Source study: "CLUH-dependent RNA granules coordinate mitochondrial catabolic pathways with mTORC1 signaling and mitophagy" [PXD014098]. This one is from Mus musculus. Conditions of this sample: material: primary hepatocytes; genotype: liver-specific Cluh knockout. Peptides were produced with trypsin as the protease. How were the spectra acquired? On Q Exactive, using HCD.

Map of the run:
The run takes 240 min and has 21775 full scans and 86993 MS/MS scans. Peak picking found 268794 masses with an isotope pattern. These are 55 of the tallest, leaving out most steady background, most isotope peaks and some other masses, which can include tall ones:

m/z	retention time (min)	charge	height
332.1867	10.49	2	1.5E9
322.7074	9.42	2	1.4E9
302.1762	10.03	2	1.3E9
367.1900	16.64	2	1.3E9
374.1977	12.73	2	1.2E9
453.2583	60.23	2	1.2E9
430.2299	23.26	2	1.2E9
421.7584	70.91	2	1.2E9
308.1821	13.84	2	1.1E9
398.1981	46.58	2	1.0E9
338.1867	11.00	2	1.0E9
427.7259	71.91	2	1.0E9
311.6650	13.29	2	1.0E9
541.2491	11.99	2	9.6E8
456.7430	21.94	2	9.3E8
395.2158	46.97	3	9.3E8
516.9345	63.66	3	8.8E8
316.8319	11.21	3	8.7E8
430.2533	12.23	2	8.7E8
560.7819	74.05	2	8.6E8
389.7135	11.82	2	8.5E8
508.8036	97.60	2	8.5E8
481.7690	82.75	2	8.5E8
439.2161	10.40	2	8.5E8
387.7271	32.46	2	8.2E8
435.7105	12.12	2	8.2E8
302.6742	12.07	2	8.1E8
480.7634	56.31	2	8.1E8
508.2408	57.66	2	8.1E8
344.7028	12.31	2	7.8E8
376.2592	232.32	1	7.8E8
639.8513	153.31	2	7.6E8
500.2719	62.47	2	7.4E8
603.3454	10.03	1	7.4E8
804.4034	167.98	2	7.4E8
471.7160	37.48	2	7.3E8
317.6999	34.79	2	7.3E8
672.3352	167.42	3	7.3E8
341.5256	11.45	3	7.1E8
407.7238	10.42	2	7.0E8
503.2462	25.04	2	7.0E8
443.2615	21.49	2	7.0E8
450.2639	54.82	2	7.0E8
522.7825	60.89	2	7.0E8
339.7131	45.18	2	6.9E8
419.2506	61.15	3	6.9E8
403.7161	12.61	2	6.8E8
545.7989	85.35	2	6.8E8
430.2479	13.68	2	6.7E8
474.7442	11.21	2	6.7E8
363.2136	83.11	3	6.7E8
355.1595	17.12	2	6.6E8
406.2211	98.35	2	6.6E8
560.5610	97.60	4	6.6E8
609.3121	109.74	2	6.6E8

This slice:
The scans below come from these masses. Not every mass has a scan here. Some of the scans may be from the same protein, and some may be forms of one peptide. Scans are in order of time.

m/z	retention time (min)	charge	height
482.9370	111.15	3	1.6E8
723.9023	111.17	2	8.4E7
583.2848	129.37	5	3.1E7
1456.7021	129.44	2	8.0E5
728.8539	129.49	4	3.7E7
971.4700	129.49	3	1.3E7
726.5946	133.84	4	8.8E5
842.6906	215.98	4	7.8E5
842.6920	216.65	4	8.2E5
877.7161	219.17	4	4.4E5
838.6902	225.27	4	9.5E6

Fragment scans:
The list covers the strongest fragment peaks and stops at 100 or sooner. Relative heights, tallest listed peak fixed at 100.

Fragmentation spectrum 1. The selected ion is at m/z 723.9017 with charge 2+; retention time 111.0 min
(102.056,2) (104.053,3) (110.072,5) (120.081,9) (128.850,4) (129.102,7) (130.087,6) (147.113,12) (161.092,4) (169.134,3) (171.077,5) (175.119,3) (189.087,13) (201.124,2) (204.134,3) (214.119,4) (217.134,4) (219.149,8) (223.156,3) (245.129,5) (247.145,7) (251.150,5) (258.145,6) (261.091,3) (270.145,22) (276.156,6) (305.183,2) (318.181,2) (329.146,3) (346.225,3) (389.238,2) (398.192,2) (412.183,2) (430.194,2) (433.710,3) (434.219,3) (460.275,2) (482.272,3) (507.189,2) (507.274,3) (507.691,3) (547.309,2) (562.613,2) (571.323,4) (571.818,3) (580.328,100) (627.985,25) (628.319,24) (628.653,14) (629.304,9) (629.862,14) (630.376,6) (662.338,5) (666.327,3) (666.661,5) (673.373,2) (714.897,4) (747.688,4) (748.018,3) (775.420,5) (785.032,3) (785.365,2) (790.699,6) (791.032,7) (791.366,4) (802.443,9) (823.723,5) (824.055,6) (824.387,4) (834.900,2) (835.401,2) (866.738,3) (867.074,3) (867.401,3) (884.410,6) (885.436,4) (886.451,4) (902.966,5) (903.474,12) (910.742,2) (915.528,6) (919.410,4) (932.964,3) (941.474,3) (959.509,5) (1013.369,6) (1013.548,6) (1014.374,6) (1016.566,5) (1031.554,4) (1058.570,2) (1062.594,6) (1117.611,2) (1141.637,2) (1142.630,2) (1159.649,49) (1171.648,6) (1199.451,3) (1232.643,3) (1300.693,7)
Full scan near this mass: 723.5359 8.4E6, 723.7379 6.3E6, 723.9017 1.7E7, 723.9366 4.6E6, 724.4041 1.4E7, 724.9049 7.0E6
ID: TSVPFLGREALEK (0.99)
Source protein: Sarcosine dehydrogenase, mitochondrial (Sardh, Q99LB7)
Ion assignments: 102.056 E immonium, 120.081 F immonium, 129.102 y1-H2O, 130.087 y1-NH3, 147.113 y1, 161.092 a2, 171.077 b2-H2O, 189.087 b2, 217.134 internal PF-CO, 245.129 internal PF, 258.145 y2-H2O, 270.145 b3-H2O, 276.156 y2, 318.181 internal FLG, 389.238 y3, 460.275 y4, 571.323 y10-H2O^2+, 571.818 y10-NH3^2+, 580.328 y10^2+, 629.862 y11^2+, 673.373 y12^2+, 714.897 prec-H2O^2+, 802.443 y7, 915.528 y8, 1058.570 b10, 1062.594 y9, 1141.637 y10-H2O, 1142.630 y10-NH3, 1159.649 y10, 1171.648 b11, 1300.693 b12

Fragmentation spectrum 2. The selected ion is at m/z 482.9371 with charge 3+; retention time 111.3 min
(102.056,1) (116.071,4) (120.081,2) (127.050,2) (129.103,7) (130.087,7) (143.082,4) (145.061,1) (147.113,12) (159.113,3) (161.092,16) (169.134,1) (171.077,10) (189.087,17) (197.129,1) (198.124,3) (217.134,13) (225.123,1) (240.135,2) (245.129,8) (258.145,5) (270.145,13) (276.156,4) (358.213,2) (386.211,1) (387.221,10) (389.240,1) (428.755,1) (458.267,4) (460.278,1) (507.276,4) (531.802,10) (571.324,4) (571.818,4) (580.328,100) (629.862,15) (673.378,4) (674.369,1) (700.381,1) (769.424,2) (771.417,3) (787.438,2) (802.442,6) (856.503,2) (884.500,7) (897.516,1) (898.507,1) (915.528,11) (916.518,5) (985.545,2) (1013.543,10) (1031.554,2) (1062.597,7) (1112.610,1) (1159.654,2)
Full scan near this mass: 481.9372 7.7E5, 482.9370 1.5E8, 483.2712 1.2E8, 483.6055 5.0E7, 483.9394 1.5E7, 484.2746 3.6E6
Same neutral mass as scan 1, in a different charge state and at about the same time. The peaks in common include that scan's y4, y7, y8, y9, y10, y10^2+, y11^2+ and y12^2+.
ID: TSVPFLGREALEK (0.99)
Source protein: Sarcosine dehydrogenase, mitochondrial (Sardh, Q99LB7)
Ion assignments: 102.056 E immonium, 120.081 F immonium, 129.103 y1-H2O, 130.087 y1-NH3, 147.113 y1, 161.092 a2, 169.134 internal VP-CO, 171.077 b2-H2O, 189.087 b2, 197.129 internal VP, 217.134 internal PF-CO, 245.129 internal PF, 258.145 y2-H2O, 270.145 b3-H2O, 276.156 y2, 358.213 internal PFL, 387.221 y10^3+, 389.240 y3, 458.267 y8^2+, 460.278 y4, 531.802 y9^2+, 571.324 y10-H2O^2+, 571.818 y10-NH3^2+, 580.328 y10^2+, 629.862 y11^2+, 673.378 y12^2+, 700.381 internal PFLGRE, 802.442 y7, 897.516 y8-H2O, 898.507 y8-NH3, 915.528 y8, 1062.597 y9, 1159.654 y10

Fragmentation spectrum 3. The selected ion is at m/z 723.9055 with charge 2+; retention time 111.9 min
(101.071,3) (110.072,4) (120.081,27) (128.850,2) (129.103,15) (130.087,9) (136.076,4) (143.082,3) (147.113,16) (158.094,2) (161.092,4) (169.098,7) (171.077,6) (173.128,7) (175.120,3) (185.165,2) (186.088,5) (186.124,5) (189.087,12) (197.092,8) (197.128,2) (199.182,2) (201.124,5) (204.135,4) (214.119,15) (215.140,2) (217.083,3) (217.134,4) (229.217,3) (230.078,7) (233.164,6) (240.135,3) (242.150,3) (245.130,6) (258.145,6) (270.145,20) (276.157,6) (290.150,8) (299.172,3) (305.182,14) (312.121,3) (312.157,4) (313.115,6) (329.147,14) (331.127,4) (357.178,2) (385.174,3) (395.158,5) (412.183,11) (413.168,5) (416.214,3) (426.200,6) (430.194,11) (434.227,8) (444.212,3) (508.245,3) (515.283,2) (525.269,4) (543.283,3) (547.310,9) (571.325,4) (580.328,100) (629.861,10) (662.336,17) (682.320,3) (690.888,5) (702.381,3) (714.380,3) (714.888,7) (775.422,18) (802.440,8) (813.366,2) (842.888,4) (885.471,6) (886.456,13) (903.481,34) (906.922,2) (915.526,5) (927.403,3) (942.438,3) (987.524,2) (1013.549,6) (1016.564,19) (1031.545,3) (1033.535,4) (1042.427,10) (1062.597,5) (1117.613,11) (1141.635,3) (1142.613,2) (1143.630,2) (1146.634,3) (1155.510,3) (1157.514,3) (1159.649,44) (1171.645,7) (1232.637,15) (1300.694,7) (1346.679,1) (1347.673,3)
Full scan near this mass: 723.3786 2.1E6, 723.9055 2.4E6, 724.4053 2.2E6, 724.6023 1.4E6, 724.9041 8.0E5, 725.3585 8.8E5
The same neutral mass as scan 2, at another charge. Shared peaks include that scan's y1, y2, y7, y8, y9, y10, y10^2+ and y11^2+.
ID: TSVPFLGREALEK (0.99)
Source protein: Sarcosine dehydrogenase, mitochondrial (Sardh, Q99LB7)
Ion assignments: 120.081 F immonium, 129.103 y1-H2O, 130.087 y1-NH3, 147.113 y1, 161.092 a2, 171.077 b2-H2O, 189.087 b2, 197.128 internal VP, 217.134 internal PF-CO, 245.130 internal PF, 258.145 y2-H2O, 270.145 b3-H2O, 276.157 y2, 571.325 y10-H2O^2+, 580.328 y10^2+, 629.861 y11^2+, 702.381 b7, 714.888 prec-H2O^2+, 802.440 y7, 915.526 y8, 987.524 b9, 1062.597 y9, 1141.635 y10-H2O, 1142.613 y10-NH3, 1159.649 y10, 1171.645 b11, 1300.694 b12

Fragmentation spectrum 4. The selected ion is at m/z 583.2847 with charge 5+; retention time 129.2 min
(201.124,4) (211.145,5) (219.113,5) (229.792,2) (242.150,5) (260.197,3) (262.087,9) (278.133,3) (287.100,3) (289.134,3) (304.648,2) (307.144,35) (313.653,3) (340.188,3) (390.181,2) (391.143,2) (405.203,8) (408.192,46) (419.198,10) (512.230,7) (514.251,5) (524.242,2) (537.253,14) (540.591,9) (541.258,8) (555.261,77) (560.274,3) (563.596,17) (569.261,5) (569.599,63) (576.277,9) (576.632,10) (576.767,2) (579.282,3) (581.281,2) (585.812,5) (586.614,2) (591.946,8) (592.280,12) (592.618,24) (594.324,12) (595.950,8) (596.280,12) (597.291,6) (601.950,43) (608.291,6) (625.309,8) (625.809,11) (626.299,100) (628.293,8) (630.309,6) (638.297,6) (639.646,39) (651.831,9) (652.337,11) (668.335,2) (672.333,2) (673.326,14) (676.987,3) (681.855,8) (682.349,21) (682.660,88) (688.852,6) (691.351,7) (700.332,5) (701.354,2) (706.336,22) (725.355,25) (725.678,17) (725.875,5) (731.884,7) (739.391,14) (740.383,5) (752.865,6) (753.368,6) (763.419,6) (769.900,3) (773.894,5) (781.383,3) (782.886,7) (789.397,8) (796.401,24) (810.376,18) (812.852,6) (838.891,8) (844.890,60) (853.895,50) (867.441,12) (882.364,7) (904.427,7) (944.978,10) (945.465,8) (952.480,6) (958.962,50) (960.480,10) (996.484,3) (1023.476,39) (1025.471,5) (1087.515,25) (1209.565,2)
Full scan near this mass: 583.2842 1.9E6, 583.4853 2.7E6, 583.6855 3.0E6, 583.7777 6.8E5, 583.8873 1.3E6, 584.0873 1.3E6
ID: GYRHWHADLRPDDSPLEAGLAFTC[Carbamidomethyl]K (0.99)
Source protein: Sarcosine dehydrogenase, mitochondrial (Sardh, Q99LB7)
Ion assignments: 211.145 internal PL, 219.113 internal AF, 242.150 internal AGL, 262.087 internal TC[Carbamidomethyl], 278.133 y4^2+, 289.134 y2-H2O, 304.648 y5-H2O^2+, 307.144 y2, 313.653 y5^2+, 340.188 internal PLE, 390.181 y3-H2O, 408.192 y3, 419.198 b6^2+, 512.230 b8^2+, 514.251 b4, 537.253 y4-H2O, 540.591 b13^3+, 555.261 y4, 569.599 b14^3+, 601.950 b15^3+, 608.291 y5-H2O, 626.299 y5, 639.646 b16^3+, 682.660 b17^3+, 700.332 b5, 706.336 b18^3+, 752.865 b12^2+, 753.368 b12^2+ M+1, 796.401 y7, 810.376 b13^2+, 844.890 b14-H2O^2+, 853.895 b14^2+, 867.441 y8, 958.962 b16^2+, 996.484 y9, 1023.476 b17^2+, 1087.515 b19^2+

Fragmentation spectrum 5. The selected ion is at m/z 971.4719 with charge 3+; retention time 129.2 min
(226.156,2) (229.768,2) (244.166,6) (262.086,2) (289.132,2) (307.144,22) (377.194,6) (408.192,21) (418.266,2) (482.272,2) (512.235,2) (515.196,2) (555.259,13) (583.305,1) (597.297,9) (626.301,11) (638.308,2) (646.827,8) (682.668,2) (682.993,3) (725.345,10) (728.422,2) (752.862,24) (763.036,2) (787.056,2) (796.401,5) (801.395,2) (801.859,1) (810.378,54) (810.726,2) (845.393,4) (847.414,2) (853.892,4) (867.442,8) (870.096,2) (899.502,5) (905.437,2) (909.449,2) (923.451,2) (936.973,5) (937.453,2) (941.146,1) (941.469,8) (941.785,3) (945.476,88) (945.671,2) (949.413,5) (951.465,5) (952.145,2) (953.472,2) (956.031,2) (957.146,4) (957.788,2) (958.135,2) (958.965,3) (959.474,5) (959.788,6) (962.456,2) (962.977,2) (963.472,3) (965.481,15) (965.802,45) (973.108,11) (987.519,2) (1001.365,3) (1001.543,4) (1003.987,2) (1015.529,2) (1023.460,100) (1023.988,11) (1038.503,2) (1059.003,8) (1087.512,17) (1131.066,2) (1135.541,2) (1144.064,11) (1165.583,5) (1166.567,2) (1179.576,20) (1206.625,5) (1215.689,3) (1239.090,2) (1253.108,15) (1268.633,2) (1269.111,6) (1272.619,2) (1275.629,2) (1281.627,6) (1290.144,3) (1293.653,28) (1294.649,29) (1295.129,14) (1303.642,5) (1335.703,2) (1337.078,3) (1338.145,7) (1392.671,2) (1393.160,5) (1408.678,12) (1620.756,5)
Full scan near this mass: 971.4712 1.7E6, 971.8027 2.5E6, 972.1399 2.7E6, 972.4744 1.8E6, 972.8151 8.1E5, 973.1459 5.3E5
The same neutral mass as scan 4, at another charge and at about the same time. Recurring here: scan 4's b16^2+, b19^2+, y2, y3, y4, y5, y7 and y8.
ID: GYRHWHADLRPDDSPLEAGLAFTC[Carbamidomethyl]K (0.99)
Source protein: Sarcosine dehydrogenase, mitochondrial (Sardh, Q99LB7)
Ion assignments: 262.086 internal TC[Carbamidomethyl], 289.132 y2-H2O, 307.144 y2, 377.194 b3, 408.192 y3, 482.272 internal DLRP, 512.235 b8^2+, 555.259 y4, 626.301 y5, 638.308 b10-NH3^2+, 646.827 b10^2+, 752.862 b12^2+, 796.401 y7, 801.859 b13-NH3^2+, 810.378 b13^2+, 845.393 b14-NH3^2+, 853.892 b14^2+, 867.442 y8, 936.973 y17-NH3^2+, 945.476 y17^2+, 958.965 b16^2+, 959.474 b16^2+ M+1, 965.481 prec-H2O^3+, 965.802 prec-NH3^3+, 1023.460 b8, 1038.503 y19^2+, 1059.003 b18^2+, 1087.512 b19^2+, 1135.541 b20-NH3^2+, 1144.064 b20^2+, 1179.576 b21^2+, 1206.625 y11, 1253.108 b22^2+, 1275.629 b10-NH3, 1293.653 y12, 1294.649 y12 M+1, 1295.129 b23-NH3^2+, 1303.642 b23^2+, 1338.145 y23-NH3^2+, 1408.678 y13, 1620.756 y15

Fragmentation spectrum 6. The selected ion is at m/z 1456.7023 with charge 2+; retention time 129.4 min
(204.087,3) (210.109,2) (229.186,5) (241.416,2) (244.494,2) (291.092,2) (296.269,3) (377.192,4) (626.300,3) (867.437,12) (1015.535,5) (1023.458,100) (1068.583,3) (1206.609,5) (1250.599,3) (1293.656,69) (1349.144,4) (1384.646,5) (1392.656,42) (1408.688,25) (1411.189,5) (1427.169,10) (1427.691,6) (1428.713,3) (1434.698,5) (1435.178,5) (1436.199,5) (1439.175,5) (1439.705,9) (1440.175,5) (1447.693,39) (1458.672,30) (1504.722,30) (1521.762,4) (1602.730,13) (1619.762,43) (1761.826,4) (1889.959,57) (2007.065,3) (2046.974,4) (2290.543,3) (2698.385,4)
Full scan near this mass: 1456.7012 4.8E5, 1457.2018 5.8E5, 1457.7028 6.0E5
The same neutral mass as scan 5, in a different charge state and at about the same time. The peaks in common include that scan's b3, b8, y5, y8, y11, y12 and y13.
ID: GYRHWHADLRPDDSPLEAGLAFTC[Carbamidomethyl]K (0.90)
Source protein: Sarcosine dehydrogenase, mitochondrial (Sardh, Q99LB7)
Ion assignments: 377.192 b3, 626.300 y5, 867.437 y8, 1023.458 b8, 1206.609 y11, 1293.656 y12, 1408.688 y13, 1447.693 prec-H2O^2+, 1504.722 b12, 1602.730 b13-NH3, 1619.762 b13, 1889.959 y17

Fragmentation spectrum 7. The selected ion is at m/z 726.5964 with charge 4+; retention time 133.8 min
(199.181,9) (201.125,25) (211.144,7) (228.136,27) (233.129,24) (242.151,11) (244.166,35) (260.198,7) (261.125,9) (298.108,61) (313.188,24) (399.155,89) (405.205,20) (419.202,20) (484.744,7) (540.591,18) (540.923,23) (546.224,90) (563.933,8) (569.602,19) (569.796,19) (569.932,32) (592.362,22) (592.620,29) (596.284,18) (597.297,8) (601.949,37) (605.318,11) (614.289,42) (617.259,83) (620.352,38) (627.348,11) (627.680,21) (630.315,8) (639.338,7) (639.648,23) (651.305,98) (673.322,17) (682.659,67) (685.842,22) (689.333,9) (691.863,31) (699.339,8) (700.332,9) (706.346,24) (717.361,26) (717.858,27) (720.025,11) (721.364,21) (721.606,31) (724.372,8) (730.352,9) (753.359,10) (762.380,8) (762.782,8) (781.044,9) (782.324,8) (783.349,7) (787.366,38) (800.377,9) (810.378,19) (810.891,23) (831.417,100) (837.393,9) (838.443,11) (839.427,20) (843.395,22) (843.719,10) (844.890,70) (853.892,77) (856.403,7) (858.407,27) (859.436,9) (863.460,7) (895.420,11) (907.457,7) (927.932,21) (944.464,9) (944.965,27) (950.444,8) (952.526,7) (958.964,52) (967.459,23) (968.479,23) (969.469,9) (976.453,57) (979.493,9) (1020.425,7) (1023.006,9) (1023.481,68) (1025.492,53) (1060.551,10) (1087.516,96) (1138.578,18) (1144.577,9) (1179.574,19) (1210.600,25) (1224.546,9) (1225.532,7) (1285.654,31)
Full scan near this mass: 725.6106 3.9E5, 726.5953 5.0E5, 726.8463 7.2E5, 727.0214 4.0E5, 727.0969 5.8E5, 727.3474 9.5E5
Relative to scan 4, the neutral mass is about 9.03 Da lighter. Recurring here: that scan's b14^3+, b15^3+, b16^2+, b16^3+, b17^2+, b17^3+, b18^3+ and b19^2+. Moved by the same mass: scan 4's y2 to 298.108, y3 to 399.155, y4 to 546.224, y5 to 617.259, y7 to 787.366.
ID: GYRHWHADLRPDDSPLEAGLAFTC[Trioxidation]K (0.90)
Source protein: Sarcosine dehydrogenase, mitochondrial (Sardh, Q99LB7)
Ion assignments: 211.144 internal PL, 242.151 internal AGL, 298.108 y2, 313.188 internal AGLA, 399.155 y3, 419.202 b6^2+, 540.591 b13^3+, 540.923 b13^3+ M+1, 546.224 y4, 569.602 b14^3+, 569.932 b14^3+ M+1, 601.949 b15^3+, 617.259 y5, 639.648 b16^3+, 682.659 b17^3+, 700.332 b5, 706.346 b18^3+, 730.352 y6, 787.366 y7, 810.378 b13^2+, 837.393 b6, 844.890 b14-H2O^2+, 853.892 b14^2+, 858.407 y8, 950.444 b16-NH3^2+, 958.964 b16^2+, 1023.481 b17^2+, 1087.516 b19^2+, 1179.574 b21^2+

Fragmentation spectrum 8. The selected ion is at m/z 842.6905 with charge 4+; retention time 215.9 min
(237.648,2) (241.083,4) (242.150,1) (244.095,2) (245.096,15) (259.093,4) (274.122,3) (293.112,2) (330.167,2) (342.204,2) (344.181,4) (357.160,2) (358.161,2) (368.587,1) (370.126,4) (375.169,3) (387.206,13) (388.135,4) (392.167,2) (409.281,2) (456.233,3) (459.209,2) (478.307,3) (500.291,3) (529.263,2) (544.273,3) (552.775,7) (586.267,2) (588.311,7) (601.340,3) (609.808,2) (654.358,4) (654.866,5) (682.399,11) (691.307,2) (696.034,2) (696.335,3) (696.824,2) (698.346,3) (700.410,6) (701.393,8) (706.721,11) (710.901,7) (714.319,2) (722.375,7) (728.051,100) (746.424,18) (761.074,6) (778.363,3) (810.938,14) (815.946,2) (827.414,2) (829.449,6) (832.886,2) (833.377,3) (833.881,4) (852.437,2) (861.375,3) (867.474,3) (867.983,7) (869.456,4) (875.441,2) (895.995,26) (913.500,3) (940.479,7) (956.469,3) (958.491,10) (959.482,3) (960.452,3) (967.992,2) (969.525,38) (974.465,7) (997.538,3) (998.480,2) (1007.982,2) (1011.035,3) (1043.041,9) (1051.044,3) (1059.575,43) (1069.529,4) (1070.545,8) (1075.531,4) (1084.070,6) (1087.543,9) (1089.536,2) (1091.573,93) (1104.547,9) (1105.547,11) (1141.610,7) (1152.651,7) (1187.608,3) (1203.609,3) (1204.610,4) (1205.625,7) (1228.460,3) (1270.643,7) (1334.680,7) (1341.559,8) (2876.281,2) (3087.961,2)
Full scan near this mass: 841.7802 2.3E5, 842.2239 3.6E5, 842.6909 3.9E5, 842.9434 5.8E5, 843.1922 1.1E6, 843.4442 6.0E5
ID: LIC[Carbamidomethyl]LTVEEEVPM[Oxidation]FGLEAIWRNGQVVGHVR (0.99)
Source protein: Sarcosine dehydrogenase, mitochondrial (Sardh, Q99LB7)
Ion assignments: 241.083 internal EE-H2O, 245.096 internal PM[Oxidation], 259.093 internal EE, 274.122 internal IC[Carbamidomethyl], 330.167 internal TVE, 357.160 internal C[Carbamidomethyl]LT-H2O, 358.161 internal VEE, 370.126 internal EEE-H2O, 375.169 internal C[Carbamidomethyl]LT, 387.206 b3, 388.135 internal EEE, 392.167 internal PM[Oxidation]F, 456.233 internal RNGQ, 459.209 internal TVEE, 500.291 b4, 601.340 b5, 654.358 y11^2+, 682.399 b6-H2O, 700.410 b6, 710.901 y12^2+, 728.051 y19^3+, 746.424 y13^2+, 761.074 y20^3+, 810.938 y14^2+, 829.449 b7, 867.474 y15^2+, 895.995 y16^2+, 940.479 b8-H2O, 958.491 b8, 969.525 y17^2+, 1043.041 y18^2+, 1059.575 y19-CH4SO^2+, 1069.529 b9-H2O, 1087.543 b9, 1091.573 y19^2+, 1205.625 y21^2+, 1334.680 y23^2+

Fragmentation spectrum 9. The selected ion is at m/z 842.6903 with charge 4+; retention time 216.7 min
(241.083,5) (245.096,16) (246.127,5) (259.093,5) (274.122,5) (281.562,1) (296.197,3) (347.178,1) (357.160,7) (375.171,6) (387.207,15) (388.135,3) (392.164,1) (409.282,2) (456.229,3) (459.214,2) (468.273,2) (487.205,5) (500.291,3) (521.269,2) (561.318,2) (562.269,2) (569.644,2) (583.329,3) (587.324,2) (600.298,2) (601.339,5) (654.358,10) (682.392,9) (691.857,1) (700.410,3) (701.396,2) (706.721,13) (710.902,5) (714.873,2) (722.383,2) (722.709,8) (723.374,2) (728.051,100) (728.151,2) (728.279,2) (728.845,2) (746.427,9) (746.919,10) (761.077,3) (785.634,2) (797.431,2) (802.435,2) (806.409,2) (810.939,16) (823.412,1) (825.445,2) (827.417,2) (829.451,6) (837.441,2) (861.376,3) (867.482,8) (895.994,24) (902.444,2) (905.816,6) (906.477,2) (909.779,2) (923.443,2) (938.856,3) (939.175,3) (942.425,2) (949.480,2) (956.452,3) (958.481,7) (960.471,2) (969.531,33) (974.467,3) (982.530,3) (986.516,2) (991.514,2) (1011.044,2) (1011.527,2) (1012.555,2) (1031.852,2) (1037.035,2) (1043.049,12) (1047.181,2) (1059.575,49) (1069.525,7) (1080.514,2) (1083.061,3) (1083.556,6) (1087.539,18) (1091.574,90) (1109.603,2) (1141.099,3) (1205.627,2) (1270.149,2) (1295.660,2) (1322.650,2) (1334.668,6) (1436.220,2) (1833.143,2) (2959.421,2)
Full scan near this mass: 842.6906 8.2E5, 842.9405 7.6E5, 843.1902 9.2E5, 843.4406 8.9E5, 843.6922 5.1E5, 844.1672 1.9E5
Same precursor as scan 8. The peaks in common include that scan's y16^2+, y17^2+, y18^2+, y19^2+, y19^3+, y20^3+, y21^2+ and y23^2+.
ID: LIC[Carbamidomethyl]LTVEEEVPM[Oxidation]FGLEAIWRNGQVVGHVR (0.98)
Source protein: Sarcosine dehydrogenase, mitochondrial (Sardh, Q99LB7)
Ion assignments: 241.083 internal EE-H2O, 245.096 internal PM[Oxidation], 246.127 internal IC[Carbamidomethyl]-CO, 259.093 internal EE, 274.122 internal IC[Carbamidomethyl], 357.160 internal C[Carbamidomethyl]LT-H2O, 375.171 internal C[Carbamidomethyl]LT, 387.207 b3, 388.135 internal EEE, 392.164 internal PM[Oxidation]F, 456.229 internal RNGQ, 468.273 y4, 487.205 internal VEEE, 500.291 b4, 561.318 y10^2+, 562.269 internal PM[Oxidation]FGL, 583.329 b5-H2O, 601.339 b5, 654.358 y11^2+, 682.392 b6-H2O, 700.410 b6, 710.902 y12^2+, 728.051 y19^3+, 746.427 y13^2+, 761.077 y20^3+, 802.435 y14-NH3^2+, 810.939 y14^2+, 829.451 b7, 867.482 y15^2+, 895.994 y16^2+, 958.481 b8, 969.531 y17^2+, 1011.044 y18-CH4SO^2+, 1043.049 y18^2+, 1059.575 y19-CH4SO^2+, 1069.525 b9-H2O, 1083.061 y19-NH3^2+, 1083.556 y19-NH3^2+ M+1, 1087.539 b9, 1091.574 y19^2+, 1141.099 y20^2+, 1205.627 y21^2+, 1270.149 y22^2+, 1334.668 y23^2+

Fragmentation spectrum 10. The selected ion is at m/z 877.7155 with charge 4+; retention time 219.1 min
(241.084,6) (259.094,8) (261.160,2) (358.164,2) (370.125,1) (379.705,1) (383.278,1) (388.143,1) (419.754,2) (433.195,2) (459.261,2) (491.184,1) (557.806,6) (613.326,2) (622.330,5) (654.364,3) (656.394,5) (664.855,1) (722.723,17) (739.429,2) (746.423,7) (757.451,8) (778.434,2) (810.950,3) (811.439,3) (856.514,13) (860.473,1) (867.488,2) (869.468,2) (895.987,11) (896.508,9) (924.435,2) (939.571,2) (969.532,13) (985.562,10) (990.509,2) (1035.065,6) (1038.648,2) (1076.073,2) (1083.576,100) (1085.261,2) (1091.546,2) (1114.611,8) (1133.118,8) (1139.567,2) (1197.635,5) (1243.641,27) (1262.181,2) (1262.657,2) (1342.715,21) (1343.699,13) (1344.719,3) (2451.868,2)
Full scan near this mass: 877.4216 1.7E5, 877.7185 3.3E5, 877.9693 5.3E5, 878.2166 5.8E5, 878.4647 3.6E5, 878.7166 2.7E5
Relative to scan 8, the neutral mass is about 140.10 Da heavier. Shared peaks include scan 8's y11^2+, y13^2+, y14^2+, y15^2+, y16^2+ and y17^2+.
ID: RLIC[Carbamidomethyl]LTVEEEVPMFGLEAIWRNGQVVGHVR (0.99)
Source protein: Sarcosine dehydrogenase, mitochondrial (Sardh, Q99LB7)
Ion assignments: 241.084 internal EE-H2O, 259.094 internal EE, 358.164 internal VEE, 383.278 b3, 419.754 b7-H2O^2+, 433.195 internal PMFG, 557.806 b9^2+, 613.326 b10-H2O^2+, 622.330 b10^2+, 654.364 y11^2+, 656.394 b5, 722.723 y19^3+, 739.429 b6-H2O, 746.423 y13^2+, 757.451 b6, 810.950 y14^2+, 856.514 b7, 867.488 y15^2+, 895.987 y16^2+, 969.532 y17^2+, 985.562 b8, 1035.065 y18^2+, 1083.576 y19^2+, 1114.611 b9, 1133.118 y20^2+, 1197.635 y21^2+, 1243.641 b10, 1262.181 y22^2+, 1342.715 b11

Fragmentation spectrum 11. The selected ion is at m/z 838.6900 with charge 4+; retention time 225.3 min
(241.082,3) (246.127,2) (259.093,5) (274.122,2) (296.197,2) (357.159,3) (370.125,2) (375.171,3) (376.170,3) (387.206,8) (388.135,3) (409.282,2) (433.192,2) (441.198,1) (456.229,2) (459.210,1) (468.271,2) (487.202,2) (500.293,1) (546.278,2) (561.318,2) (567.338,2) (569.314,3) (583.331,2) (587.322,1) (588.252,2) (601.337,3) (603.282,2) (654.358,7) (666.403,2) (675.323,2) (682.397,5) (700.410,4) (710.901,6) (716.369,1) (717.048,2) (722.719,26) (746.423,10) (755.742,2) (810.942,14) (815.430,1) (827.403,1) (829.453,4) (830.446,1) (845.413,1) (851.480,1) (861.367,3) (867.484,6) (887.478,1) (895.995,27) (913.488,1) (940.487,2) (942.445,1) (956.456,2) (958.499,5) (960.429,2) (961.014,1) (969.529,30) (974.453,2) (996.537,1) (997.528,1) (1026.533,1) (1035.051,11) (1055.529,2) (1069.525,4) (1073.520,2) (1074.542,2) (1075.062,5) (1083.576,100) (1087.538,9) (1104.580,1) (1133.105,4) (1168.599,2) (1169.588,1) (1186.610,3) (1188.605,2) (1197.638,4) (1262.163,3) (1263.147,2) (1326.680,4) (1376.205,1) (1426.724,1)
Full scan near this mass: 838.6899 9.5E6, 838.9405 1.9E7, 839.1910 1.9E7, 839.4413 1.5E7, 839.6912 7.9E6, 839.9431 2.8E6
Compared with scan 9, the neutral mass is about 16.00 Da lighter. The peaks in common include that scan's y10^2+, y11^2+, y12^2+, y13^2+, y14^2+, y15^2+, y16^2+ and y17^2+. Moved by the same mass, divided by the ion's charge: that scan's y18^2+ to 1035.051, y19^2+ to 1083.576, y19^3+ to 722.719, y20^2+ to 1133.105, y20^3+ to 755.742.
ID: LIC[Carbamidomethyl]LTVEEEVPMFGLEAIWRNGQVVGHVR (0.99)
Source protein: Sarcosine dehydrogenase, mitochondrial (Sardh, Q99LB7)
Ion assignments: 241.082 internal EE-H2O, 246.127 internal IC[Carbamidomethyl]-CO, 259.093 internal EE, 274.122 internal IC[Carbamidomethyl], 357.159 internal C[Carbamidomethyl]LT-H2O, 370.125 internal EEE-H2O, 375.171 internal C[Carbamidomethyl]LT, 376.170 internal PMF, 387.206 b3, 388.135 internal EEE, 433.192 internal PMFG, 459.210 internal TVEE, 468.271 y4, 487.202 internal VEEE, 500.293 b4, 546.278 internal PMFGL, 561.318 y10^2+, 567.338 y5, 583.331 b5-H2O, 601.337 b5, 654.358 y11^2+, 666.403 y6, 675.323 internal PMFGLE, 682.397 b6-H2O, 700.410 b6, 710.901 y12^2+, 722.719 y19^3+, 746.423 y13^2+, 755.742 y20^3+, 810.942 y14^2+, 829.453 b7, 851.480 y8, 867.484 y15^2+, 887.478 y16-NH3^2+, 895.995 y16^2+, 940.487 b8-H2O, 958.499 b8, 961.014 y17-NH3^2+, 969.529 y17^2+, 1026.533 y18-NH3^2+, 1035.051 y18^2+, 1069.525 b9-H2O, 1075.062 y19-NH3^2+, 1083.576 y19^2+, 1087.538 b9, 1133.105 y20^2+, 1168.599 b10-H2O, 1186.610 b10, 1197.638 y21^2+, 1262.163 y22^2+, 1326.680 y23^2+, 1376.205 y24^2+, 1426.724 y25^2+

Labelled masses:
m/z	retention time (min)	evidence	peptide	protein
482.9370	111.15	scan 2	TSVPFLGREALEK	Sardh
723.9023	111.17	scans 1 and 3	TSVPFLGREALEK	Sardh
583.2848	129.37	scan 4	GYRHWHADLRPDDSPLEAGLAFTC[Carbamidomethyl]K	Sardh
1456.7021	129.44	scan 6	GYRHWHADLRPDDSPLEAGLAFTC[Carbamidomethyl]K	Sardh
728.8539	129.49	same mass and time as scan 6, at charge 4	GYRHWHADLRPDDSPLEAGLAFTC[Carbamidomethyl]K	Sardh
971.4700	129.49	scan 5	GYRHWHADLRPDDSPLEAGLAFTC[Carbamidomethyl]K	Sardh
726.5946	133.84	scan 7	GYRHWHADLRPDDSPLEAGLAFTC[Trioxidation]K	Sardh
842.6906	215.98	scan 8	LIC[Carbamidomethyl]LTVEEEVPM[Oxidation]FGLEAIWRNGQVVGHVR	Sardh
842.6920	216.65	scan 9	LIC[Carbamidomethyl]LTVEEEVPM[Oxidation]FGLEAIWRNGQVVGHVR	Sardh
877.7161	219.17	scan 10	RLIC[Carbamidomethyl]LTVEEEVPMFGLEAIWRNGQVVGHVR	Sardh
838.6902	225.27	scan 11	LIC[Carbamidomethyl]LTVEEEVPMFGLEAIWRNGQVVGHVR	Sardh

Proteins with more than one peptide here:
- Scans 1, 2, 3, 4, 5, 6, 7, 8, 9, 10 and 11: 4 peptides of Sarcosine dehydrogenase, mitochondrial (Sardh, Q99LB7). These scans cover residues 777-801, 804-816 and 825-854 of its 919 residues.